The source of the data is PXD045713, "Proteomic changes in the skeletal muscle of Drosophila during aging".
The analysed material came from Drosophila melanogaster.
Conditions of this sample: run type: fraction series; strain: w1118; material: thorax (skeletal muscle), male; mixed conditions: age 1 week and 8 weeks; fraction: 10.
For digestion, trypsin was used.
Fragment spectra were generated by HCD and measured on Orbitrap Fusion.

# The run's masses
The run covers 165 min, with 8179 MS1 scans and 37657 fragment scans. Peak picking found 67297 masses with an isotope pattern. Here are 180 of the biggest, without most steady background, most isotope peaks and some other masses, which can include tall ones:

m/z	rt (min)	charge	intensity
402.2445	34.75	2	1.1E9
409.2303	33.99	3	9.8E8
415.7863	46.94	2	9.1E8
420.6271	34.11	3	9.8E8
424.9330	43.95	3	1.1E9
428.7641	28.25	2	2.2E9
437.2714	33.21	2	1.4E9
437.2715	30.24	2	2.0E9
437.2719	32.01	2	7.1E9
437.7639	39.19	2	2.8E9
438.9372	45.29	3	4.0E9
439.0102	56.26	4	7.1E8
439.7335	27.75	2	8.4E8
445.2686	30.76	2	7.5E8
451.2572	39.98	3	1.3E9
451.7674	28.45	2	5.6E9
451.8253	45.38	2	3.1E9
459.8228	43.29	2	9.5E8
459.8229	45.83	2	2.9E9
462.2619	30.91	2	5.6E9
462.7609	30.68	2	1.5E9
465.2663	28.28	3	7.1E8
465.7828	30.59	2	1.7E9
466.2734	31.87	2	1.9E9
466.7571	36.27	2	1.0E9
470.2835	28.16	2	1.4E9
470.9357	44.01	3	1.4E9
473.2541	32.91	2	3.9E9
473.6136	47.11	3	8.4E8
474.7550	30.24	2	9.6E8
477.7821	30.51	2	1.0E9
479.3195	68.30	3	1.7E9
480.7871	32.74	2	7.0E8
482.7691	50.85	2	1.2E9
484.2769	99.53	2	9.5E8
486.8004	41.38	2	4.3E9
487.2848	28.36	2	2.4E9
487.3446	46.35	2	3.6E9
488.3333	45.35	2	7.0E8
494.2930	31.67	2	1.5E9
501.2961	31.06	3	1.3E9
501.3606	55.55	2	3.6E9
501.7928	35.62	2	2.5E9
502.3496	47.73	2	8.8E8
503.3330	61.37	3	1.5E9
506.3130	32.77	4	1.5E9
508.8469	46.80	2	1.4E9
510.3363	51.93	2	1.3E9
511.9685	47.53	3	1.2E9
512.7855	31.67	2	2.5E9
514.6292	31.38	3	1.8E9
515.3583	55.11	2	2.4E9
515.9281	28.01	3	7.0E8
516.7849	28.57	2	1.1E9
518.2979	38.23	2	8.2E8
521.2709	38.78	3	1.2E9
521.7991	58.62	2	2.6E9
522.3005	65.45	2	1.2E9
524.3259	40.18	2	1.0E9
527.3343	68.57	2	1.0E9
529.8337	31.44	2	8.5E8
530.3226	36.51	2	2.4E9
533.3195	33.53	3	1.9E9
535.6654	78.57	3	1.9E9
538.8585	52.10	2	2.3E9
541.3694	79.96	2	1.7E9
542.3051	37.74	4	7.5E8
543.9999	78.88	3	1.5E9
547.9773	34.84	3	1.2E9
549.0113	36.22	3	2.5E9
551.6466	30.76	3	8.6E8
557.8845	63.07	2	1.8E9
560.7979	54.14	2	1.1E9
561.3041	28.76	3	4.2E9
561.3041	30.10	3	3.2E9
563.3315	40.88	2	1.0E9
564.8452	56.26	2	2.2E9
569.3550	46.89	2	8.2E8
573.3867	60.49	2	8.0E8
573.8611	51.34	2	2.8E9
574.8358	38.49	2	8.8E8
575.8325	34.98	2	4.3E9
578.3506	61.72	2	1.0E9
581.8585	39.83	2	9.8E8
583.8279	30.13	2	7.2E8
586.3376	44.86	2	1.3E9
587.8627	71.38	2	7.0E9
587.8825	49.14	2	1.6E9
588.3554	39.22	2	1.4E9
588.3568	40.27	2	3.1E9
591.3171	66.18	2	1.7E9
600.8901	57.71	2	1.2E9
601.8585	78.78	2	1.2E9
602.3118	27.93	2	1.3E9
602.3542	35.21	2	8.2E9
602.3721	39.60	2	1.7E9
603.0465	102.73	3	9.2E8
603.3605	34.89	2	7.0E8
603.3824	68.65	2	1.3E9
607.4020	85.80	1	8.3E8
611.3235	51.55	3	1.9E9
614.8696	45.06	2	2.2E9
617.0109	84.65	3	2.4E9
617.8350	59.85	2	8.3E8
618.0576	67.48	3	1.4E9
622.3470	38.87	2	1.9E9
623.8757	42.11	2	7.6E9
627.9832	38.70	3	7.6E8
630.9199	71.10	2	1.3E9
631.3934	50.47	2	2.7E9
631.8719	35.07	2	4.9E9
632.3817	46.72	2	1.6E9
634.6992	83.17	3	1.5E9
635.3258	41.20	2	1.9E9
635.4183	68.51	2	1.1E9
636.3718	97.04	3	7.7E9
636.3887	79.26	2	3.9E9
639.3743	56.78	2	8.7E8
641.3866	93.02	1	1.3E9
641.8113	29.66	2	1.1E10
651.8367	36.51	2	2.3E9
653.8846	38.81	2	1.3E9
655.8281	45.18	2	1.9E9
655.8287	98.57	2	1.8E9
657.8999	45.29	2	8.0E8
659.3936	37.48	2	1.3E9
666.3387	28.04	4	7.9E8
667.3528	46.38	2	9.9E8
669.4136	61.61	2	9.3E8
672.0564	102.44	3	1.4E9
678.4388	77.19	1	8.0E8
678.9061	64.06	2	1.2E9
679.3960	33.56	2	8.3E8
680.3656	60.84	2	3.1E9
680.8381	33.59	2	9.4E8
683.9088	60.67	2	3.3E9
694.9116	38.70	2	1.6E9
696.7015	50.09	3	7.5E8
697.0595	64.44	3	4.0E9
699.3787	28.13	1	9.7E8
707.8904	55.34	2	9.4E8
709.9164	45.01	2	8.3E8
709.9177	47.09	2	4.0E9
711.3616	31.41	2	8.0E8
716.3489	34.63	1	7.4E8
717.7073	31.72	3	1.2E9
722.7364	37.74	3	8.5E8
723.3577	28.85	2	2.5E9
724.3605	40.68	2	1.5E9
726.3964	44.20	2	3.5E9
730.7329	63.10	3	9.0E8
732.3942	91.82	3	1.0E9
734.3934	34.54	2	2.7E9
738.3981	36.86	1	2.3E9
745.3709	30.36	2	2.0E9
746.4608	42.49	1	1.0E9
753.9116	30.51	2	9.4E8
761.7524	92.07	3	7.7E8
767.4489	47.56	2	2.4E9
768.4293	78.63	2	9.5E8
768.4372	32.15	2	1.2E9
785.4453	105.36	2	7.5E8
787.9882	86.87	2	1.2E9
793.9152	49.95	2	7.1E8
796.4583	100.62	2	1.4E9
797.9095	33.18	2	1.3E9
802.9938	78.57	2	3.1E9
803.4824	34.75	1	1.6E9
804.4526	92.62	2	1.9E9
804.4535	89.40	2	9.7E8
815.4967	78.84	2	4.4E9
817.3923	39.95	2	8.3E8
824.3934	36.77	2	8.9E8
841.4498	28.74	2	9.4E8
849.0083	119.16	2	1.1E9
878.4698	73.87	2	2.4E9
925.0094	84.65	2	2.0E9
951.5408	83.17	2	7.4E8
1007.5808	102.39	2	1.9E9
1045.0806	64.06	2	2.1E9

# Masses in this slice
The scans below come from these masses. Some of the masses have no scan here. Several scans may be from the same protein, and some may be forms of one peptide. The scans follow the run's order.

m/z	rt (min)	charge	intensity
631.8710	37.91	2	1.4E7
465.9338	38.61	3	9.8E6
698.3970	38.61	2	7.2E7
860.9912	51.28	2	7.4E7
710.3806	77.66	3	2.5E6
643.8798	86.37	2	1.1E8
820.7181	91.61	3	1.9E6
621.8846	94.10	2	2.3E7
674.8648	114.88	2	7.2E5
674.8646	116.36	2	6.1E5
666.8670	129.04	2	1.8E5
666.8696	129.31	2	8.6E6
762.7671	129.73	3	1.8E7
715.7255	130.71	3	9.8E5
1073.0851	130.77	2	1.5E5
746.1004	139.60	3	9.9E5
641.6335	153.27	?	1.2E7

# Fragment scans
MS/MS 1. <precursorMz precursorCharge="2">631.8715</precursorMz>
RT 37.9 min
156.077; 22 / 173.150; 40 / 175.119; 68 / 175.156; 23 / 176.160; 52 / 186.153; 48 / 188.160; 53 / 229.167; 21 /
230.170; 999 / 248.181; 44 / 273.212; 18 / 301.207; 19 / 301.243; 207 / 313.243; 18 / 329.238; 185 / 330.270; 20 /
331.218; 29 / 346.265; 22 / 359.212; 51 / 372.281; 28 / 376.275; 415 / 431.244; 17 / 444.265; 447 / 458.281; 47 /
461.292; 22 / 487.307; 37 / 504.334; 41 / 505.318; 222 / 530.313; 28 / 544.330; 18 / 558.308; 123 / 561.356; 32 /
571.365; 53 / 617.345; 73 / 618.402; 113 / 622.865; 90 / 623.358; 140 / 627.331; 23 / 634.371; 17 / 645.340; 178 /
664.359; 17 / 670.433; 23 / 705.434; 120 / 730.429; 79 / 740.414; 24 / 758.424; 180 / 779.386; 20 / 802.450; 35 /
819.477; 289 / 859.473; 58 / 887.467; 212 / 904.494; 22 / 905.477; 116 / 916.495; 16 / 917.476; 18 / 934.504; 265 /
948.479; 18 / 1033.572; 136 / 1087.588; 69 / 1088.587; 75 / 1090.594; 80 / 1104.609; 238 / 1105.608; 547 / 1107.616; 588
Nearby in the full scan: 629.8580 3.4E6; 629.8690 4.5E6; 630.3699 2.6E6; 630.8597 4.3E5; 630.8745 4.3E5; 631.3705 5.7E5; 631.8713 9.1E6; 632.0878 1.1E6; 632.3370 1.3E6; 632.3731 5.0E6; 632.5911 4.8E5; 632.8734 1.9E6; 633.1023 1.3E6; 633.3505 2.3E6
Labelled peaks: y1 +K[+229.1629] at 376.275, y2 +E at 505.318, y3 +L at 618.402, y4 +S at 705.434, y5 +N at 819.477, y6 +D at 934.504, b1 +[+229.1629]-V at 329.238, b2 +D at 444.265, b3 +N at 558.308, b4 +S at 645.340, b5 +L at 758.424, b6 +E at 887.467, y2-H2O at 487.307, y5-NH3 at 802.450, y6-H2O at 916.495, y6-NH3 at 917.476, b4-H2O at 627.331, b5-H2O at 740.414, a1 at 301.243, a3 at 530.313, a4 at 617.345, a5 at 730.429, a6 at 859.473, p-H2O++ at 622.865, p-NH3++ at 623.358, cleaved tag at 230.170
ID: [+229.1629]-VDNSLEK[+229.1629] - very strong
Source protein: Lethal (3) 80Fj, isoform A (l(3)80Fj, Q7PLL6)

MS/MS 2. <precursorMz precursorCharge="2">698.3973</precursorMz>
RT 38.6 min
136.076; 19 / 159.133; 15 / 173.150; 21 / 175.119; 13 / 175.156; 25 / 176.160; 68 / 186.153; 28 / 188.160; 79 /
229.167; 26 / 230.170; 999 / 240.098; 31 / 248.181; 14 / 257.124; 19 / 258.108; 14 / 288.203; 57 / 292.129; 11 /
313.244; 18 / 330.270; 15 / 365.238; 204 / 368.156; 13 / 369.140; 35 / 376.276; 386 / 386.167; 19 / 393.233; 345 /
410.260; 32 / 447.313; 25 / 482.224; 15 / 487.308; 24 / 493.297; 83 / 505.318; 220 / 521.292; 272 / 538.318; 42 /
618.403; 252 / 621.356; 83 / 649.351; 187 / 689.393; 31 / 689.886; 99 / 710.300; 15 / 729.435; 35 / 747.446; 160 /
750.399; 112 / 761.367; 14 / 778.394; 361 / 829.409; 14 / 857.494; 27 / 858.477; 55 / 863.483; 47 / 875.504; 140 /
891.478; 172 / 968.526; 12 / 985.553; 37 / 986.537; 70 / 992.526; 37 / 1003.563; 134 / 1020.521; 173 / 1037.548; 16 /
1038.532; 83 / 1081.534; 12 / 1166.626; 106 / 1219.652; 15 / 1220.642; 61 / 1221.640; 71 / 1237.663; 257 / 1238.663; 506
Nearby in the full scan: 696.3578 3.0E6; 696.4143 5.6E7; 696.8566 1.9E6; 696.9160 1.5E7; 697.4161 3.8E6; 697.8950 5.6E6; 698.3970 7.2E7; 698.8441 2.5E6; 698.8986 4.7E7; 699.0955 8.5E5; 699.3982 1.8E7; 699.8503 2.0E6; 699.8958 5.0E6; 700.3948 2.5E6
Labelled peaks: y1 +K[+229.1629] at 376.276, y2 +E at 505.318, y3 +L at 618.403, y4 +E at 747.446, y5 +Q at 875.504, y6 +Q at 1003.563, b1 +[+229.1629]-Y at 393.233, b2 +Q at 521.292, b3 +Q at 649.351, b4 +E at 778.394, b5 +L at 891.478, b6 +E at 1020.521, y2-H2O at 487.308, y4-H2O at 729.435, y5-H2O at 857.494, y5-NH3 at 858.477, y6-H2O at 985.553, y6-NH3 at 986.537, b4-NH3 at 761.367, a1 at 365.238, a2 at 493.297, a3 at 621.356, a4 at 750.399, a5 at 863.483, a6 at 992.526, p-H2O++ at 689.393, p-NH3++ at 689.886, int. QE-H2O at 240.098, int. QQ at 257.124, int. QE at 258.108, int. QQE-H2O at 368.156, int. QQE at 386.167, imm. Y at 136.076, cleaved tag at 230.170
ID: [+229.1629]-YQQELEK[+229.1629] - very strong
Source protein: Angiotensin-converting enzyme (Ance-3, Q8SXX2)

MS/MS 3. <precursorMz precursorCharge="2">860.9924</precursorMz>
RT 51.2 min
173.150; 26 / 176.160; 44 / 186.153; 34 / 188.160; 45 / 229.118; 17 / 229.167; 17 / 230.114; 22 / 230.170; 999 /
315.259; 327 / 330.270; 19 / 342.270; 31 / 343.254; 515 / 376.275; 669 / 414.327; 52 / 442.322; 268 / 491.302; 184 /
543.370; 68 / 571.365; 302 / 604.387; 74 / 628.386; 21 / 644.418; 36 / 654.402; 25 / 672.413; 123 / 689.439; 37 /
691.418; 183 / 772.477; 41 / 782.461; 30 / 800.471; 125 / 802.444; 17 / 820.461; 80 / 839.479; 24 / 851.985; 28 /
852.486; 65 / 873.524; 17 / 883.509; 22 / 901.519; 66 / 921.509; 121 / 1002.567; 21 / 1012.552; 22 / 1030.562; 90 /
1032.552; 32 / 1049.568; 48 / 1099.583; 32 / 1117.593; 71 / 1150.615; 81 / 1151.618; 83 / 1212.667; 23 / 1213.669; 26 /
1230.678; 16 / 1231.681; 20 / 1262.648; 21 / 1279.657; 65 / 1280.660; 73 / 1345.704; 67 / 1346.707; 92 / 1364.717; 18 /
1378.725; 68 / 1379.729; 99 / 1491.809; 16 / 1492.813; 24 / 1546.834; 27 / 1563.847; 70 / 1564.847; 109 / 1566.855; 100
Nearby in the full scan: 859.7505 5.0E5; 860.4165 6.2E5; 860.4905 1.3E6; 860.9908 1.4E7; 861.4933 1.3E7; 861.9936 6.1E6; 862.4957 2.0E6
Labelled peaks: y1 +K[+229.1629] at 376.275, y2 +D at 491.302, y3 +I at 604.387, y4 +S at 691.418, y5 +E at 820.461, y6 +T at 921.509, y7 +Q at 1049.568, y8 +T at 1150.615, y9 +E at 1279.657, y10 +V at 1378.725, b1 +[+229.1629]-I at 343.254, b2 +V at 442.322, b3 +E at 571.365, b4 +T at 672.413, b5 +Q at 800.471, b6 +T at 901.519, b7 +E at 1030.562, b8 +S at 1117.593, b9 +I at 1230.678, b10 +D at 1345.704, y5-H2O at 802.444, b4-H2O at 654.402, b5-H2O at 782.461, b6-H2O at 883.509, b7-H2O at 1012.552, b8-H2O at 1099.583, b9-H2O at 1212.667, a1 at 315.259, a2 at 414.327, a3 at 543.370, a4 at 644.418, a5 at 772.477, a6 at 873.524, a7 at 1002.567, p-H2O++ at 851.985, int. VE at 229.118, int. TQ at 230.114, cleaved tag at 230.170, y8 M+1 at 1151.618, b9-H2O M+1 at 1213.669, b9 M+1 at 1231.681, y9 M+1 at 1280.660, b10 M+1 at 1346.707, y10 M+1 at 1379.729
ID: [+229.1629]-IVETQTESIDK[+229.1629] - very strong
Source protein: Amino acid transporter (Eaat1, A0A6H2EJK0)

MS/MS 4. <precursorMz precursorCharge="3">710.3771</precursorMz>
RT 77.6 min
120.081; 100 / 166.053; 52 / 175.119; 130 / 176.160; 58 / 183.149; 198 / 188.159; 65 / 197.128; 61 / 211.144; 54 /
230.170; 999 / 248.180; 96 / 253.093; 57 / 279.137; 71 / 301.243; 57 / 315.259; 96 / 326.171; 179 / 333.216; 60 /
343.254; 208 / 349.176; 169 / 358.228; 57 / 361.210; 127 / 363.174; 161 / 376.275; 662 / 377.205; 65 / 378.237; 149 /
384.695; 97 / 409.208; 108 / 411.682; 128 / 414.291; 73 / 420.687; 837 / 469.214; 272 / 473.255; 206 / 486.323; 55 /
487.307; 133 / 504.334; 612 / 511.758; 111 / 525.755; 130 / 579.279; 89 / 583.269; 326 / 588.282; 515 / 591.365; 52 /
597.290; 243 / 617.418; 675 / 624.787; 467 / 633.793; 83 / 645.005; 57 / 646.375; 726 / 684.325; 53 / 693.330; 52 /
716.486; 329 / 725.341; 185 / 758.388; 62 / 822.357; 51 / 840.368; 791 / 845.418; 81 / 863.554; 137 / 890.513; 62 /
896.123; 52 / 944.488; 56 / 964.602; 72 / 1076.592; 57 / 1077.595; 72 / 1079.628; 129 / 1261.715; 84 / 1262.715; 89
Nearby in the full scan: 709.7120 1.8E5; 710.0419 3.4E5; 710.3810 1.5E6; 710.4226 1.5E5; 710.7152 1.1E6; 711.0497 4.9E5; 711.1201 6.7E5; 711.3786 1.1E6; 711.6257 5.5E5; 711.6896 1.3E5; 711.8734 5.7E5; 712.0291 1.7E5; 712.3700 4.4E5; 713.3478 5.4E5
Labelled peaks: y1 +K[+229.1629] at 376.275, y2 +Q at 504.334, y3 +I at 617.418, y4 +V at 716.486, y5 +F at 863.554, y6 +T at 964.602, y7 +D at 1079.628, b1 +[+229.1629]-Q at 358.228, b2 +D at 473.255, b3 +D at 588.282, b4 +H at 725.341, b4++ at 363.174, b5 +D at 840.368, b5++ at 420.687, b6++ +P at 469.214, b7++ +I at 525.755, b8++ +D at 583.269, b9++ +T at 633.793, y2-H2O at 486.323, y2-NH3 at 487.307, b5-H2O at 822.357, b5-H2O++ at 411.682, b9-H2O++ at 624.787, int. PI-CO at 183.149, int. PI at 211.144, int. DH at 253.093, int. DPI at 326.171, imm. F at 120.081, cleaved tag at 230.170
ID: [+229.1629]-QDDHDPIDTFVIQK[+229.1629] - strong
Source protein: Activity-regulated cytoskeleton associated protein 1 (Arc1, Q7K1U0)

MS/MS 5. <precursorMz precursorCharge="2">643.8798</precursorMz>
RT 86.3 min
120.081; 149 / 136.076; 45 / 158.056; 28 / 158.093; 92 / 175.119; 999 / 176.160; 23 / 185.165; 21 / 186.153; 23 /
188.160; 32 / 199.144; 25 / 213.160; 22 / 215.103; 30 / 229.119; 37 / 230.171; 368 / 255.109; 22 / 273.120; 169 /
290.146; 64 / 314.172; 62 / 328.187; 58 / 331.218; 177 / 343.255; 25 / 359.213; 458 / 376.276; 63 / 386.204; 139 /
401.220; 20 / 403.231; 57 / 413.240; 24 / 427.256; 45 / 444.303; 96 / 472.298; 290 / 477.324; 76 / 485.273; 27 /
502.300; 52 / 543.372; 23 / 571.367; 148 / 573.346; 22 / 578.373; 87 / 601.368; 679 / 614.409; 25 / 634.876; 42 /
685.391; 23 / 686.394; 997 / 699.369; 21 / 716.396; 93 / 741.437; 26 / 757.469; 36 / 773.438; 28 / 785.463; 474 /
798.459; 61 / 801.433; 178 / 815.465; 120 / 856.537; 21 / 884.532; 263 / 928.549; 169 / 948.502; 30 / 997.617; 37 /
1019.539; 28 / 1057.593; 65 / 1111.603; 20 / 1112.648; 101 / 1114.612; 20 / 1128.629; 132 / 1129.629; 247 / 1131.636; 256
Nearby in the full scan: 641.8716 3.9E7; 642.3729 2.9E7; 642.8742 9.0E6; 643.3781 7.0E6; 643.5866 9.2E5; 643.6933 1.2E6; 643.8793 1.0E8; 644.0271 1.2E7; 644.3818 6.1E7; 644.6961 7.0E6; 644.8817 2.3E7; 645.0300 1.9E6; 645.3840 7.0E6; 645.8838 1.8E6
Labelled peaks: y1 +R at 175.119, y2 +D at 290.146, y3 +L at 403.231, y4 +V at 502.300, y5 +V at 601.368, y6 +D at 716.396, y7 +V at 815.465, y8 +I at 928.549, b1 +[+229.1629]-E at 359.213, b2 +I at 472.298, b3 +V at 571.367, b4 +D at 686.394, b5 +V at 785.463, b6 +V at 884.532, b7 +L at 997.617, b8 +D at 1112.648, y1-NH3 at 158.093, y2-NH3 at 273.120, y3-NH3 at 386.204, y4-NH3 at 485.273, y6-NH3 at 699.369, a1 at 331.218, a2 at 444.303, a3 at 543.372, a5 at 757.469, a6 at 856.537, p-H2O++ at 634.876, int. IV-CO at 185.165, int. VV at 199.144, int. IV at 213.160, int. VD at 215.103, int. LD at 229.119, int. VDV at 314.172, int. IVD at 328.187, int. VDVV at 413.240, int. IVDV at 427.256, cleaved tag at 230.171
ID: [+229.1629]-EIVDVVLDR - very strong
Source protein: Tubulin alpha-2 chain (alphaTub85E, P06604)

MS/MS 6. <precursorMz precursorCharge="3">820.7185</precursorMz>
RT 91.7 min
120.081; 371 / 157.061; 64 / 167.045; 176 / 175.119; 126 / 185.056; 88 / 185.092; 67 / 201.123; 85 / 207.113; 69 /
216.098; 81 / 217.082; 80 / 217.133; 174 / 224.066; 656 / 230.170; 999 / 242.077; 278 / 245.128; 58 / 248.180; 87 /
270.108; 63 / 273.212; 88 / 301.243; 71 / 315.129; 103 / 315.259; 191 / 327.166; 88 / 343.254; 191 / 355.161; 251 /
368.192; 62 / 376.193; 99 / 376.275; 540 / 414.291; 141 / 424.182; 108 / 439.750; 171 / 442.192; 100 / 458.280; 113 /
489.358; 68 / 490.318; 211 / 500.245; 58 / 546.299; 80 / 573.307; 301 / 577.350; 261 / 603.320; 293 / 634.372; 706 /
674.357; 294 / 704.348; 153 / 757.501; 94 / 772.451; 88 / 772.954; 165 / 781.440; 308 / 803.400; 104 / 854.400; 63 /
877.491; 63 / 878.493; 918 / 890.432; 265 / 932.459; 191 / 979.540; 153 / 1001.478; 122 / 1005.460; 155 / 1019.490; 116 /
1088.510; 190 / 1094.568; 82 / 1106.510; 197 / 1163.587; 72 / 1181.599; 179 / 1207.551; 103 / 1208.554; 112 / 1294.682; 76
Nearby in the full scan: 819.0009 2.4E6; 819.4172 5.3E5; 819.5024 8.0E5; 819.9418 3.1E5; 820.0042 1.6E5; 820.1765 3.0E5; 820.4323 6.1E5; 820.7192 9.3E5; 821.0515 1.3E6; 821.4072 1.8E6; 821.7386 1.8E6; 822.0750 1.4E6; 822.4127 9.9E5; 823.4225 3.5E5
Labelled peaks: y1 +R at 175.119, y3 +SN at 376.193, y5 +GL at 546.299, y6 +G at 603.320, y7 +A at 674.357, y8 +E at 803.400, y9 +S at 890.432, y10 +D at 1005.460, y12 +TT at 1207.551, b1 +[+229.1629]-L at 343.254, b2 +D at 458.280, b3 +D at 573.307, b4 +M at 704.348, b6 +DL at 932.459, b7 +S at 1019.490, b7-H2O at 1001.478, b8-H2O at 1088.510, a1 at 315.259, int. EAGG at 315.129, imm. F at 120.081, cleaved tag at 230.170, y12 M+1 at 1208.554
ID: [+229.1629]-LDDMDLSSFTTDSEAGGLSNR - very strong
Source protein: Protein associated with topo II related - 1, isoform A (Patr-1, Q9VEN9)

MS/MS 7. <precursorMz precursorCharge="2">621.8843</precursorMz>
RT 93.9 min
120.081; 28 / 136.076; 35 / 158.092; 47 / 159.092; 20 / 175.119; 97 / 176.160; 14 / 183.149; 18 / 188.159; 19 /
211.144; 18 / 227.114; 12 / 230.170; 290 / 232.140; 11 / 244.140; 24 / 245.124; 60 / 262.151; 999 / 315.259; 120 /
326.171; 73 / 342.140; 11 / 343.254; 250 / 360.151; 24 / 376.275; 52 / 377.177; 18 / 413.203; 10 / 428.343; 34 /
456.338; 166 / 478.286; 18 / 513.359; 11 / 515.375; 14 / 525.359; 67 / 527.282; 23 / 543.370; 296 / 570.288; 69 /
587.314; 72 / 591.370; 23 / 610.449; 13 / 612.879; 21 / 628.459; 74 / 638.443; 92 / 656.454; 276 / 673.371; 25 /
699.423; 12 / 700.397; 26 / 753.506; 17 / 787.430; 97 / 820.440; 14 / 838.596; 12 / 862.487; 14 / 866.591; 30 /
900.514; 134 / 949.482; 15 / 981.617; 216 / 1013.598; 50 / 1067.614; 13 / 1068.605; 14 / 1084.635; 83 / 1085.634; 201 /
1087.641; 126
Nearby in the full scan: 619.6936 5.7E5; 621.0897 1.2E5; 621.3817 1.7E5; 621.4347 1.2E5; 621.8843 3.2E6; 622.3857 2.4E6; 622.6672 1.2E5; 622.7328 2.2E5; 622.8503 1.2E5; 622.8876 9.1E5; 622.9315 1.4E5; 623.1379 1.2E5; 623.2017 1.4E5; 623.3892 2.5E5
Labelled peaks: y1 +R at 175.119, y2 +S at 262.151, y3 +D at 377.177, y5 +PL at 587.314, y6 +L at 700.397, y7 +S at 787.430, y8 +I at 900.514, b1 +[+229.1629]-L at 343.254, b2 +I at 456.338, b3 +S at 543.370, b4 +L at 656.454, b5 +P at 753.506, b6 +L at 866.591, b7 +D at 981.617, y1-NH3 at 158.092, y2-H2O at 244.140, y2-NH3 at 245.124, y3-NH3 at 360.151, y5-NH3 at 570.288, b3-H2O at 525.359, b4-H2O at 638.443, a1 at 315.259, a2 at 428.343, a3 at 515.375, a4 at 628.459, a6 at 838.596, p-H2O++ at 612.879, int. LP-CO at 183.149, int. LP at 211.144, int. PLD at 326.171, int. PLDS at 413.203, cleaved tag at 230.170
ID: [+229.1629]-LISLPLDSR - very strong
Source protein: Iron-sulfur cluster transfer protein Nubpl (Nubpl, Q9V9M8)

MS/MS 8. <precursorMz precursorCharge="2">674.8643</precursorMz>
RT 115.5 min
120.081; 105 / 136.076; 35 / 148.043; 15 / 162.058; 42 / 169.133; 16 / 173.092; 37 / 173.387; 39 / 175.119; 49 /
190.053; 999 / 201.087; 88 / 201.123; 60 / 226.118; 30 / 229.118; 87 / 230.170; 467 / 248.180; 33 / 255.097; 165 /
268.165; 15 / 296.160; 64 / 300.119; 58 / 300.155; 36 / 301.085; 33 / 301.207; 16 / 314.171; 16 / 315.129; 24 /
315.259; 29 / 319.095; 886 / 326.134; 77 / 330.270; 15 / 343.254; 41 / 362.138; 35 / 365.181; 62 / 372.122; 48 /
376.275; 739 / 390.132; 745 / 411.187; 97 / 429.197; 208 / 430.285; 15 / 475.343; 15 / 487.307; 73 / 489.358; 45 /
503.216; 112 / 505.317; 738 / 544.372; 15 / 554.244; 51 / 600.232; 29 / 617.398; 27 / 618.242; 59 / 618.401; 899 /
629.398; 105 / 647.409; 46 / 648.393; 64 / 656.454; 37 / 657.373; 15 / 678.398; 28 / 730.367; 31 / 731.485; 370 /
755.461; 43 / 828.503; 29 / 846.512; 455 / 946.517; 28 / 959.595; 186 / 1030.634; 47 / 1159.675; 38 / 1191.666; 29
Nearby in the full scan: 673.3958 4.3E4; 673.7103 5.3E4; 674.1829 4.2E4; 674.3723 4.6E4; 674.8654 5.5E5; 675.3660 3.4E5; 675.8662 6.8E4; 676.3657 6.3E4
Labelled peaks: y1 +K[+229.1629] at 376.275, y2 +E at 505.317, y3 +L at 618.401, y4 +I at 731.485, y5 +D at 846.512, y6 +L at 959.595, y7 +A at 1030.634, y8 +E at 1159.675, b1 +[+42.0106]-M[+15.9949] at 190.053, b2 +E at 319.095, b3 +A at 390.132, b4 +L at 503.216, b5 +D at 618.242, y2-H2O at 487.307, y5-H2O at 828.503, b2-CH4SO at 255.097, b2-H2O at 301.085, b3-CH4SO at 326.134, b3-H2O at 372.122, b5-CH4SO at 554.244, b5-H2O at 600.232, a1 at 162.058, a3 at 362.138, int. EA-CO at 173.092, int. EA at 201.087, int. LD-CO at 201.123, int. LD at 229.118, int. EAL-H2O at 296.160, int. ALD at 300.155, int. EAL at 314.171, int. EALD at 429.197, cleaved tag at 230.170
ID: [+42.0106]-M[+15.9949]EALDILEK[+229.1629] - very strong
Source protein: CG9893 protein (CG9893, A0AQB7)

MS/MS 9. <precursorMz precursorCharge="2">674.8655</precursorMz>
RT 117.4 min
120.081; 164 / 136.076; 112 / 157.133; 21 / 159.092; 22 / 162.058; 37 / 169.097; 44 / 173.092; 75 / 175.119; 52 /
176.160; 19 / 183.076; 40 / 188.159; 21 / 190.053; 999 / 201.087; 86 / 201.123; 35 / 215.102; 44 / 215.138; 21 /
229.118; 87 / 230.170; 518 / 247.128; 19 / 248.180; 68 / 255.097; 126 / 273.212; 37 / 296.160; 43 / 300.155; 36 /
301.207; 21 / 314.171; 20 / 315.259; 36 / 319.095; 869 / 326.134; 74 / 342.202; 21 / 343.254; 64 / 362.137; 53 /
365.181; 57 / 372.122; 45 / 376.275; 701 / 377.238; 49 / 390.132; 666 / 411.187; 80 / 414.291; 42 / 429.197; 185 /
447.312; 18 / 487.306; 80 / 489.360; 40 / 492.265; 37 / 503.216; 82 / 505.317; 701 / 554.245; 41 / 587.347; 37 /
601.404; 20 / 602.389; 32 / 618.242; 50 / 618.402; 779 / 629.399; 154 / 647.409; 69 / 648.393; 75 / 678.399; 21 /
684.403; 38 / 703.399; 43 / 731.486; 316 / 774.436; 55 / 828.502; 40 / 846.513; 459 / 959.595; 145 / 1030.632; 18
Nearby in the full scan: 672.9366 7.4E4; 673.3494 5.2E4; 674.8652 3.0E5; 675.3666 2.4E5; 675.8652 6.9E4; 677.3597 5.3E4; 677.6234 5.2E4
Same precursor as scan 8, but 2 min later. Shared peaks include scan 8's b5, y1, y2, y3, y4, y5, y6 and y7.
Labelled peaks: y1 +K[+229.1629] at 376.275, y2 +E at 505.317, y3 +L at 618.402, y4 +I at 731.486, y5 +D at 846.513, y6 +L at 959.595, y7 +A at 1030.632, b1 +[+42.0106]-M[+15.9949] at 190.053, b2 +E at 319.095, b3 +A at 390.132, b4 +L at 503.216, b5 +D at 618.242, y2-H2O at 487.306, y5-H2O at 828.502, b2-CH4SO at 255.097, b3-CH4SO at 326.134, b3-H2O at 372.122, b5-CH4SO at 554.245, a1 at 162.058, a3 at 362.137, int. EA-CO at 173.092, int. EA-H2O at 183.076, int. EA at 201.087, int. LD-CO at 201.123, int. LD at 229.118, int. EAL-H2O at 296.160, int. ALD at 300.155, int. EAL at 314.171, int. LDI at 342.202, int. EALD at 429.197, cleaved tag at 230.170
ID: [+42.0106]-M[+15.9949]EALDILEK[+229.1629] - very strong
Source protein: CG9893 protein (CG9893, A0AQB7)

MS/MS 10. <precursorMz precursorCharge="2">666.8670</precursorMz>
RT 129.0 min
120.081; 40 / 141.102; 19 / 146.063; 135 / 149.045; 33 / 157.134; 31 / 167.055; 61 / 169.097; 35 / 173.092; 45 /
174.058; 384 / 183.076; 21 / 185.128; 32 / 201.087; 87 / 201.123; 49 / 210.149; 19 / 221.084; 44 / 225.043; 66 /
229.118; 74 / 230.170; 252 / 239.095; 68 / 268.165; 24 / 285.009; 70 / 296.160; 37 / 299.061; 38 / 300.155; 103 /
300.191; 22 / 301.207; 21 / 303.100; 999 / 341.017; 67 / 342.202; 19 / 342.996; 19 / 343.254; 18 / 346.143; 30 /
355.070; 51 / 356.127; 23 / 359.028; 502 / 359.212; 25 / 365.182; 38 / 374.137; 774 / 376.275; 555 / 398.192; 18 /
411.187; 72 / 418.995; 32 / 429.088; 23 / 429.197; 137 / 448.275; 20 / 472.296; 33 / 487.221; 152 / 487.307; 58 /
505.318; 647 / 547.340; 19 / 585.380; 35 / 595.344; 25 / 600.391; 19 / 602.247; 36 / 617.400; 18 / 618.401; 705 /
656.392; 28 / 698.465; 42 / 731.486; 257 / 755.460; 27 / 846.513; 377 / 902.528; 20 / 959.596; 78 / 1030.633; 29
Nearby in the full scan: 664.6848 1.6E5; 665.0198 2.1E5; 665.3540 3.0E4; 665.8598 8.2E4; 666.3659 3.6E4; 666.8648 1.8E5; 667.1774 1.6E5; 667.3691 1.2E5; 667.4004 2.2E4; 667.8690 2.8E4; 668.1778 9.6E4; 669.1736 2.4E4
Relative to scan 8, the neutral mass is about 15.99 Da lighter. Recurring here: scan 8's y1, y2, y3, y4, y5, y6 and y7. Moved by the same mass: that scan's b1 to 174.058, b2 to 303.100, b3 to 374.137, b4 to 487.221, b5 to 602.247.
Labelled peaks: y1 +K[+229.1629] at 376.275, y2 +E at 505.318, y3 +L at 618.401, y4 +I at 731.486, y5 +D at 846.513, y6 +L at 959.596, y7 +A at 1030.633, b1 +[+42.0106]-M at 174.058, b2 +E at 303.100, b3 +A at 374.137, b4 +L at 487.221, b5 +D at 602.247, y2-H2O at 487.307, y3-H2O at 600.391, b3-H2O at 356.127, a1 at 146.063, a3 at 346.143, int. AL-CO at 157.134, int. EA-CO at 173.092, int. EA-H2O at 183.076, int. AL at 185.128, int. EA at 201.087, int. LD-CO at 201.123, int. LD at 229.118, int. ALD at 300.155, int. LDI at 342.202, int. EALD at 429.197, cleaved tag at 230.170
ID: [+42.0106]-MEALDILEK[+229.1629] - very strong
Source protein: CG9893 protein (CG9893, A0AQB7)

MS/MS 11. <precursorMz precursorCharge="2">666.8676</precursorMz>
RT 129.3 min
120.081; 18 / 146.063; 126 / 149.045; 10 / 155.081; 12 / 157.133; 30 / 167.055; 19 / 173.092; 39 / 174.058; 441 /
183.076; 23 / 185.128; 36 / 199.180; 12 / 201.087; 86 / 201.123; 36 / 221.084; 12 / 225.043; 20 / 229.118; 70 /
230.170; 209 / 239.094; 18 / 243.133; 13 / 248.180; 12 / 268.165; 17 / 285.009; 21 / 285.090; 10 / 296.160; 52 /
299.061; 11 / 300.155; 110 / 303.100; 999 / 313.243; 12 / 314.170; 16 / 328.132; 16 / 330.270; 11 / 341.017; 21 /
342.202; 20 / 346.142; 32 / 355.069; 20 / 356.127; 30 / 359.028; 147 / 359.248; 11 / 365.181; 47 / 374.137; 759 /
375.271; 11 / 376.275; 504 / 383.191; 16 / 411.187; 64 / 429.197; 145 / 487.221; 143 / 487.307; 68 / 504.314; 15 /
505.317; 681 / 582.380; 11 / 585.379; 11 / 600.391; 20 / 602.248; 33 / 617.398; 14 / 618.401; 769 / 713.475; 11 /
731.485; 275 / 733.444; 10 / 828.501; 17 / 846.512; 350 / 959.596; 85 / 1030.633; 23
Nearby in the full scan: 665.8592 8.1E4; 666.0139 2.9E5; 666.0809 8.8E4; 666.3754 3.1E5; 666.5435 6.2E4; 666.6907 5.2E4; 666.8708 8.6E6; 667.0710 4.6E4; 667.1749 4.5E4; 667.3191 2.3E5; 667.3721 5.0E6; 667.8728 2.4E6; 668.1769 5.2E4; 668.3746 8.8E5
Same precursor as scan 10 and at about the same time. Recurring here: that scan's b5, y1, y2, y3, y4, y5, y6 and y7.
Labelled peaks: y1 +K[+229.1629] at 376.275, y2 +E at 505.317, y3 +L at 618.401, y4 +I at 731.485, y5 +D at 846.512, y6 +L at 959.596, y7 +A at 1030.633, b1 +[+42.0106]-M at 174.058, b2 +E at 303.100, b3 +A at 374.137, b4 +L at 487.221, b5 +D at 602.248, y1-NH3 at 359.248, y2-H2O at 487.307, y3-H2O at 600.391, y4-H2O at 713.475, y5-H2O at 828.501, b2-H2O at 285.090, b3-H2O at 356.127, a1 at 146.063, a3 at 346.142, int. AL-CO at 157.133, int. EA-CO at 173.092, int. EA-H2O at 183.076, int. AL at 185.128, int. EA at 201.087, int. LD-CO at 201.123, int. LD at 229.118, int. LE at 243.133, int. EAL-H2O at 296.160, int. ALD at 300.155, int. EAL at 314.170, int. LDI at 342.202, int. EALD at 429.197, cleaved tag at 230.170
ID: [+42.0106]-MEALDILEK[+229.1629] - very strong
Source protein: CG9893 protein (CG9893, A0AQB7)

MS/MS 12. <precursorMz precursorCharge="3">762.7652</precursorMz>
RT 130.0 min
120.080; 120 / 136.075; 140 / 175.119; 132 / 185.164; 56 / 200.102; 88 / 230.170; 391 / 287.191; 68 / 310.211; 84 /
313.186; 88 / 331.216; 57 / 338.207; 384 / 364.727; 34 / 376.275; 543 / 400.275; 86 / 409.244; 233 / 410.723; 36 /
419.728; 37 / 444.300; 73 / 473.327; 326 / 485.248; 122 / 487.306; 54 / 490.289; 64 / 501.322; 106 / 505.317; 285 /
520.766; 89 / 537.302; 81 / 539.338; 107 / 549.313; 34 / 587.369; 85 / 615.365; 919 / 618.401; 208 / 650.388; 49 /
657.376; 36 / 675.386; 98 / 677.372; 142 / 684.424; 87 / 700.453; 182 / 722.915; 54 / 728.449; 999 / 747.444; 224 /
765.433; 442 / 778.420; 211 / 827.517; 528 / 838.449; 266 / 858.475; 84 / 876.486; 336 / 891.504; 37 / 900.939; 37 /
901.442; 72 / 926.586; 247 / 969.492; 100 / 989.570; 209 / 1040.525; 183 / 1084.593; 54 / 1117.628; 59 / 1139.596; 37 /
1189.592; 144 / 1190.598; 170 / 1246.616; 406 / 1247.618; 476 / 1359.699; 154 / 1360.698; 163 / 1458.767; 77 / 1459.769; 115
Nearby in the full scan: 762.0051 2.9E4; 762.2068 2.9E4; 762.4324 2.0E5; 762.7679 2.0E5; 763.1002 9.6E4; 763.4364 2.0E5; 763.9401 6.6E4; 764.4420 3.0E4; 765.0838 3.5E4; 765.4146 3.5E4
Labelled peaks: y1 +K[+229.1629] at 376.275, y2 +Y at 539.338, y4 +PE at 765.433, b1 +[+229.1629]-T at 331.216, b3 +VG at 487.306, b5 +ST at 675.386, b6 +Y at 838.449, b7 +M at 969.492, b8 +A at 1040.525, b9 +V at 1139.596, y9-NH3++ at 615.365, b5-H2O at 657.376, imm. Y at 136.075, cleaved tag at 230.170
ID: [+229.1629]-TVGSTYMAVVGLIPEYK[+229.1629] - very strong
Source protein: Adenylate cyclase 1 (Adcy1, P32870)

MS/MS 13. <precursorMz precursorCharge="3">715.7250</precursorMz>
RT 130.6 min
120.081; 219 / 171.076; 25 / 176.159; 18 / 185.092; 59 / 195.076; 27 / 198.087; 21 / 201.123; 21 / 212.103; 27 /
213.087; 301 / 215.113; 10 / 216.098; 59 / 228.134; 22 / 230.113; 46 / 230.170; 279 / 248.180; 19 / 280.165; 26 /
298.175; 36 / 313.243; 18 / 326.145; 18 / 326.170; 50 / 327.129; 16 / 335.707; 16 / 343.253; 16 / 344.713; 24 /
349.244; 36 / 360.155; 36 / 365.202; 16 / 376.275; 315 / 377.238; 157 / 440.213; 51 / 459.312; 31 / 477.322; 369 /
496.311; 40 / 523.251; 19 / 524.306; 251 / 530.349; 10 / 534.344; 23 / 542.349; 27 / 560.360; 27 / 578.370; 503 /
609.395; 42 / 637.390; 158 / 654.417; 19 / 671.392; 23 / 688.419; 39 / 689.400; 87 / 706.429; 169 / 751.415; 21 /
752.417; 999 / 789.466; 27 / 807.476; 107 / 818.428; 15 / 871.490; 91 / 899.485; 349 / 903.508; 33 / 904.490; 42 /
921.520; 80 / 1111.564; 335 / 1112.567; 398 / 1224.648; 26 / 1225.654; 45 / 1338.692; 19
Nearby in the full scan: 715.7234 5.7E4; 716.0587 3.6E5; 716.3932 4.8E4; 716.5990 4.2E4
Labelled peaks: y1 +K[+229.1629] at 376.275, y2 +T at 477.322, y3 +T at 578.370, y4 +Q at 706.429, y5 +T at 807.476, y6 +N at 921.520, b1 +[+229.1629]-F at 377.238, b2 +F at 524.306, b3 +I at 637.390, b4 +D at 752.417, b5 +F at 899.485, b7 +PD at 1111.564, b8 +I at 1224.648, b9 +N at 1338.692, y2-H2O at 459.312, y3-H2O at 560.360, y4-H2O at 688.419, y4-NH3 at 689.400, y4-H2O++ at 344.713, y5-H2O at 789.466, y6-H2O at 903.508, y6-NH3 at 904.490, a1 at 349.244, a2 at 496.311, a3 at 609.395, a5 at 871.490, int. PD-CO at 185.092, int. NT-H2O at 198.087, int. TQ-H2O at 212.103, int. PD at 213.087, int. NT at 216.098, int. IN at 228.134, int. TQ at 230.113, int. PDI at 326.170, int. DFP at 360.155, int. PDIN at 440.213, int. FIDF at 523.251, imm. F at 120.081, cleaved tag at 230.170, b7 M+1 at 1112.567
ID: [+229.1629]-FFIDFPDINTQTTK[+229.1629] - very strong
Source protein: polynucleotide adenylyltransferase (NEST:bs36c04, A0A4P7VA97)

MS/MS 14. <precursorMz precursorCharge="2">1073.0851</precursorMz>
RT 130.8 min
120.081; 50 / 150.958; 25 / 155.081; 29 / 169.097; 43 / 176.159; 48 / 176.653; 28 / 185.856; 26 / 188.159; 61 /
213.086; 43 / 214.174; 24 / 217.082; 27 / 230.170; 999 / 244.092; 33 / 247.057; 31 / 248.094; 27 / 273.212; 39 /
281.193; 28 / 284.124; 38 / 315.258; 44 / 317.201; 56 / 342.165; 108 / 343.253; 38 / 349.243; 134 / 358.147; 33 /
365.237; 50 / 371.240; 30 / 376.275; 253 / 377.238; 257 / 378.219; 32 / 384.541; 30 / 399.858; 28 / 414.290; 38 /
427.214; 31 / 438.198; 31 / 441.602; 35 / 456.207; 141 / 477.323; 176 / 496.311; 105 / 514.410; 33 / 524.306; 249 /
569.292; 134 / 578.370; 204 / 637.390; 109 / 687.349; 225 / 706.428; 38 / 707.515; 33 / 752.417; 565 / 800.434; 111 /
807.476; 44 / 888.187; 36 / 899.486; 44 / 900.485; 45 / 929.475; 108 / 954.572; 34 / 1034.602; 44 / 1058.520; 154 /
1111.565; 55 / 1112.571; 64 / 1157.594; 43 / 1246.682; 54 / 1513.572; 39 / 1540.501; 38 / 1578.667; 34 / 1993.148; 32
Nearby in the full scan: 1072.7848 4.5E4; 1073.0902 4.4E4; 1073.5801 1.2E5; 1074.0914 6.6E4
Same neutral mass as scan 13, at another charge and at about the same time. The peaks in common include scan 13's b4, b5, b7, y1, y2, y3, y4 and y5.
Labelled peaks: y1 +K[+229.1629] at 376.275, y2 +T at 477.323, y3 +T at 578.370, y4 +Q at 706.428, y5 +T at 807.476, y7 +IN at 1034.602, y9 +PD at 1246.682, b1 +[+229.1629]-F at 377.238, b2 +F at 524.306, b3 +I at 637.390, b4 +D at 752.417, b5 +F at 899.486, b7 +PD at 1111.565, a1 at 349.243, a2 at 496.311, int. PD at 213.086, imm. F at 120.081, cleaved tag at 230.170, b5 M+1 at 900.485, b7 M+1 at 1112.571
ID: [+229.1629]-FFIDFPDINTQTTK[+229.1629] - very strong
Source protein: polynucleotide adenylyltransferase (NEST:bs36c04, A0A4P7VA97)

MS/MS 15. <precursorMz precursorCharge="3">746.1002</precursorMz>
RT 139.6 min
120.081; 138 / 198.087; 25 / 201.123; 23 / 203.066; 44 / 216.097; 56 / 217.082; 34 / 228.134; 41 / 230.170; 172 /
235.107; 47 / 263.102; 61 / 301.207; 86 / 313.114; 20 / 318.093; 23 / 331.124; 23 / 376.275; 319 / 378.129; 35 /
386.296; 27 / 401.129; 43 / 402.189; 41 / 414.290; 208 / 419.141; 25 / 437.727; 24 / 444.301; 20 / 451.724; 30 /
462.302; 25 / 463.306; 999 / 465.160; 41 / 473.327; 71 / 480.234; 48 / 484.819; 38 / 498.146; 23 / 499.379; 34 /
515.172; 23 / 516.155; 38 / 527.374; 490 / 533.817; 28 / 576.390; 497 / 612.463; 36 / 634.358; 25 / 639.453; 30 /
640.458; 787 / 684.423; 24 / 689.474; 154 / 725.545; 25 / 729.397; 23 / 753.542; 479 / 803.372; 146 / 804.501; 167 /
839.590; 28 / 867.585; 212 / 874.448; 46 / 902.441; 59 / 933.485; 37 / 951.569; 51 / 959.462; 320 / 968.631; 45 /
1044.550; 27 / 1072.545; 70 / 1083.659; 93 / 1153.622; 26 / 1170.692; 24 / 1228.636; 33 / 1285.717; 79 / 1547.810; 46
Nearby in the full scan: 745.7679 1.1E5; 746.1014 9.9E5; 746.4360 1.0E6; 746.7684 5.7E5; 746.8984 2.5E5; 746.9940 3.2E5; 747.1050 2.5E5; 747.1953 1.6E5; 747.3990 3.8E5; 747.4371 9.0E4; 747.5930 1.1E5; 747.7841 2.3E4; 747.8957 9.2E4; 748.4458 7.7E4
Labelled peaks: y1 +K[+229.1629] at 376.275, y2 +S at 463.306, y3 +I at 576.390, y4 +L at 689.474, y5 +D at 804.501, y6 +F at 951.569, y8 +SD at 1153.622, b1 +[+229.1629]-A at 301.207, b2 +L at 414.290, b3 +L at 527.374, b4 +L at 640.458, b5 +L at 753.542, b6 +N at 867.585, b7 +T at 968.631, b8 +D at 1083.659, b9 +S at 1170.692, b10 +D at 1285.717, b12 +FD at 1547.810, a2 at 386.296, a3 at 499.379, a4 at 612.463, a5 at 725.545, a6 at 839.590, int. NT-H2O at 198.087, int. IS at 201.123, int. DS at 203.066, int. NT at 216.097, int. TD at 217.082, int. LN at 228.134, int. DF-CO at 235.107, int. DF at 263.102, int. NTD-H2O at 313.114, int. DSD at 318.093, int. NTD at 331.124, int. DFD at 378.129, int. TDSD at 419.141, int. DSDF at 465.160, imm. F at 120.081, cleaved tag at 230.170
ID: [+229.1629]-ALLLLNTDSDFDLISK[+229.1629] - very strong
Source protein: Lethal (3) 80Fj, isoform A (l(3)80Fj, Q7PLL6)

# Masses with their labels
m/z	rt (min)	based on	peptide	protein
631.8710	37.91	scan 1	[+229.1629]-VDNSLEK[+229.1629]	l(3)80Fj
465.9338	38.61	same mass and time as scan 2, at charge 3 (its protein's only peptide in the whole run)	[+229.1629]-YQQELEK[+229.1629]	Ance-3 (rests on one peptide)
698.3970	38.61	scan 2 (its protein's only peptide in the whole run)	[+229.1629]-YQQELEK[+229.1629]	Ance-3 (rests on one peptide)
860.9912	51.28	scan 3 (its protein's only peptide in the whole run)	[+229.1629]-IVETQTESIDK[+229.1629]	Eaat1 (rests on one peptide)
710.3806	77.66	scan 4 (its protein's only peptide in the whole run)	[+229.1629]-QDDHDPIDTFVIQK[+229.1629]	Arc1 (rests on one peptide)
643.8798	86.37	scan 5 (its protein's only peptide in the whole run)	[+229.1629]-EIVDVVLDR	alphaTub85E (rests on one peptide)
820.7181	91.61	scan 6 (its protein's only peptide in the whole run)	[+229.1629]-LDDMDLSSFTTDSEAGGLSNR	Patr-1 (rests on one peptide)
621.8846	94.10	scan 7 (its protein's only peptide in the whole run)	[+229.1629]-LISLPLDSR	Nubpl (rests on one peptide)
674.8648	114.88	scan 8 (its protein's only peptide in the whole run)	[+42.0106]-M[+15.9949]EALDILEK[+229.1629]	CG9893 protein (A0AQB7) (rests on one peptide)
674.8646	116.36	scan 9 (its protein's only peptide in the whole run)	[+42.0106]-M[+15.9949]EALDILEK[+229.1629]	CG9893 protein (A0AQB7) (rests on one peptide)
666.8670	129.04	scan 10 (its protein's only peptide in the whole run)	[+42.0106]-MEALDILEK[+229.1629]	CG9893 protein (A0AQB7) (rests on one peptide)
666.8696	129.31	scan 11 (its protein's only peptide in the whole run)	[+42.0106]-MEALDILEK[+229.1629]	CG9893 protein (A0AQB7) (rests on one peptide)
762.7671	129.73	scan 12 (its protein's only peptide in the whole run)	[+229.1629]-TVGSTYMAVVGLIPEYK[+229.1629]	Adcy1 (rests on one peptide)
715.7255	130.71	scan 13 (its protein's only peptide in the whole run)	[+229.1629]-FFIDFPDINTQTTK[+229.1629]	NEST:bs36c04 (rests on one peptide)
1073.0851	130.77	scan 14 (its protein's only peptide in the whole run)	[+229.1629]-FFIDFPDINTQTTK[+229.1629]	NEST:bs36c04 (rests on one peptide)
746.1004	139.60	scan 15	[+229.1629]-ALLLLNTDSDFDLISK[+229.1629]	l(3)80Fj
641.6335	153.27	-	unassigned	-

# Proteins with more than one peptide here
- Scans 1 and 15: 2 peptides of Lethal (3) 80Fj, isoform A (l(3)80Fj, Q7PLL6). These scans cover residues 962-977 and 1079-1085 of its 2630 residues.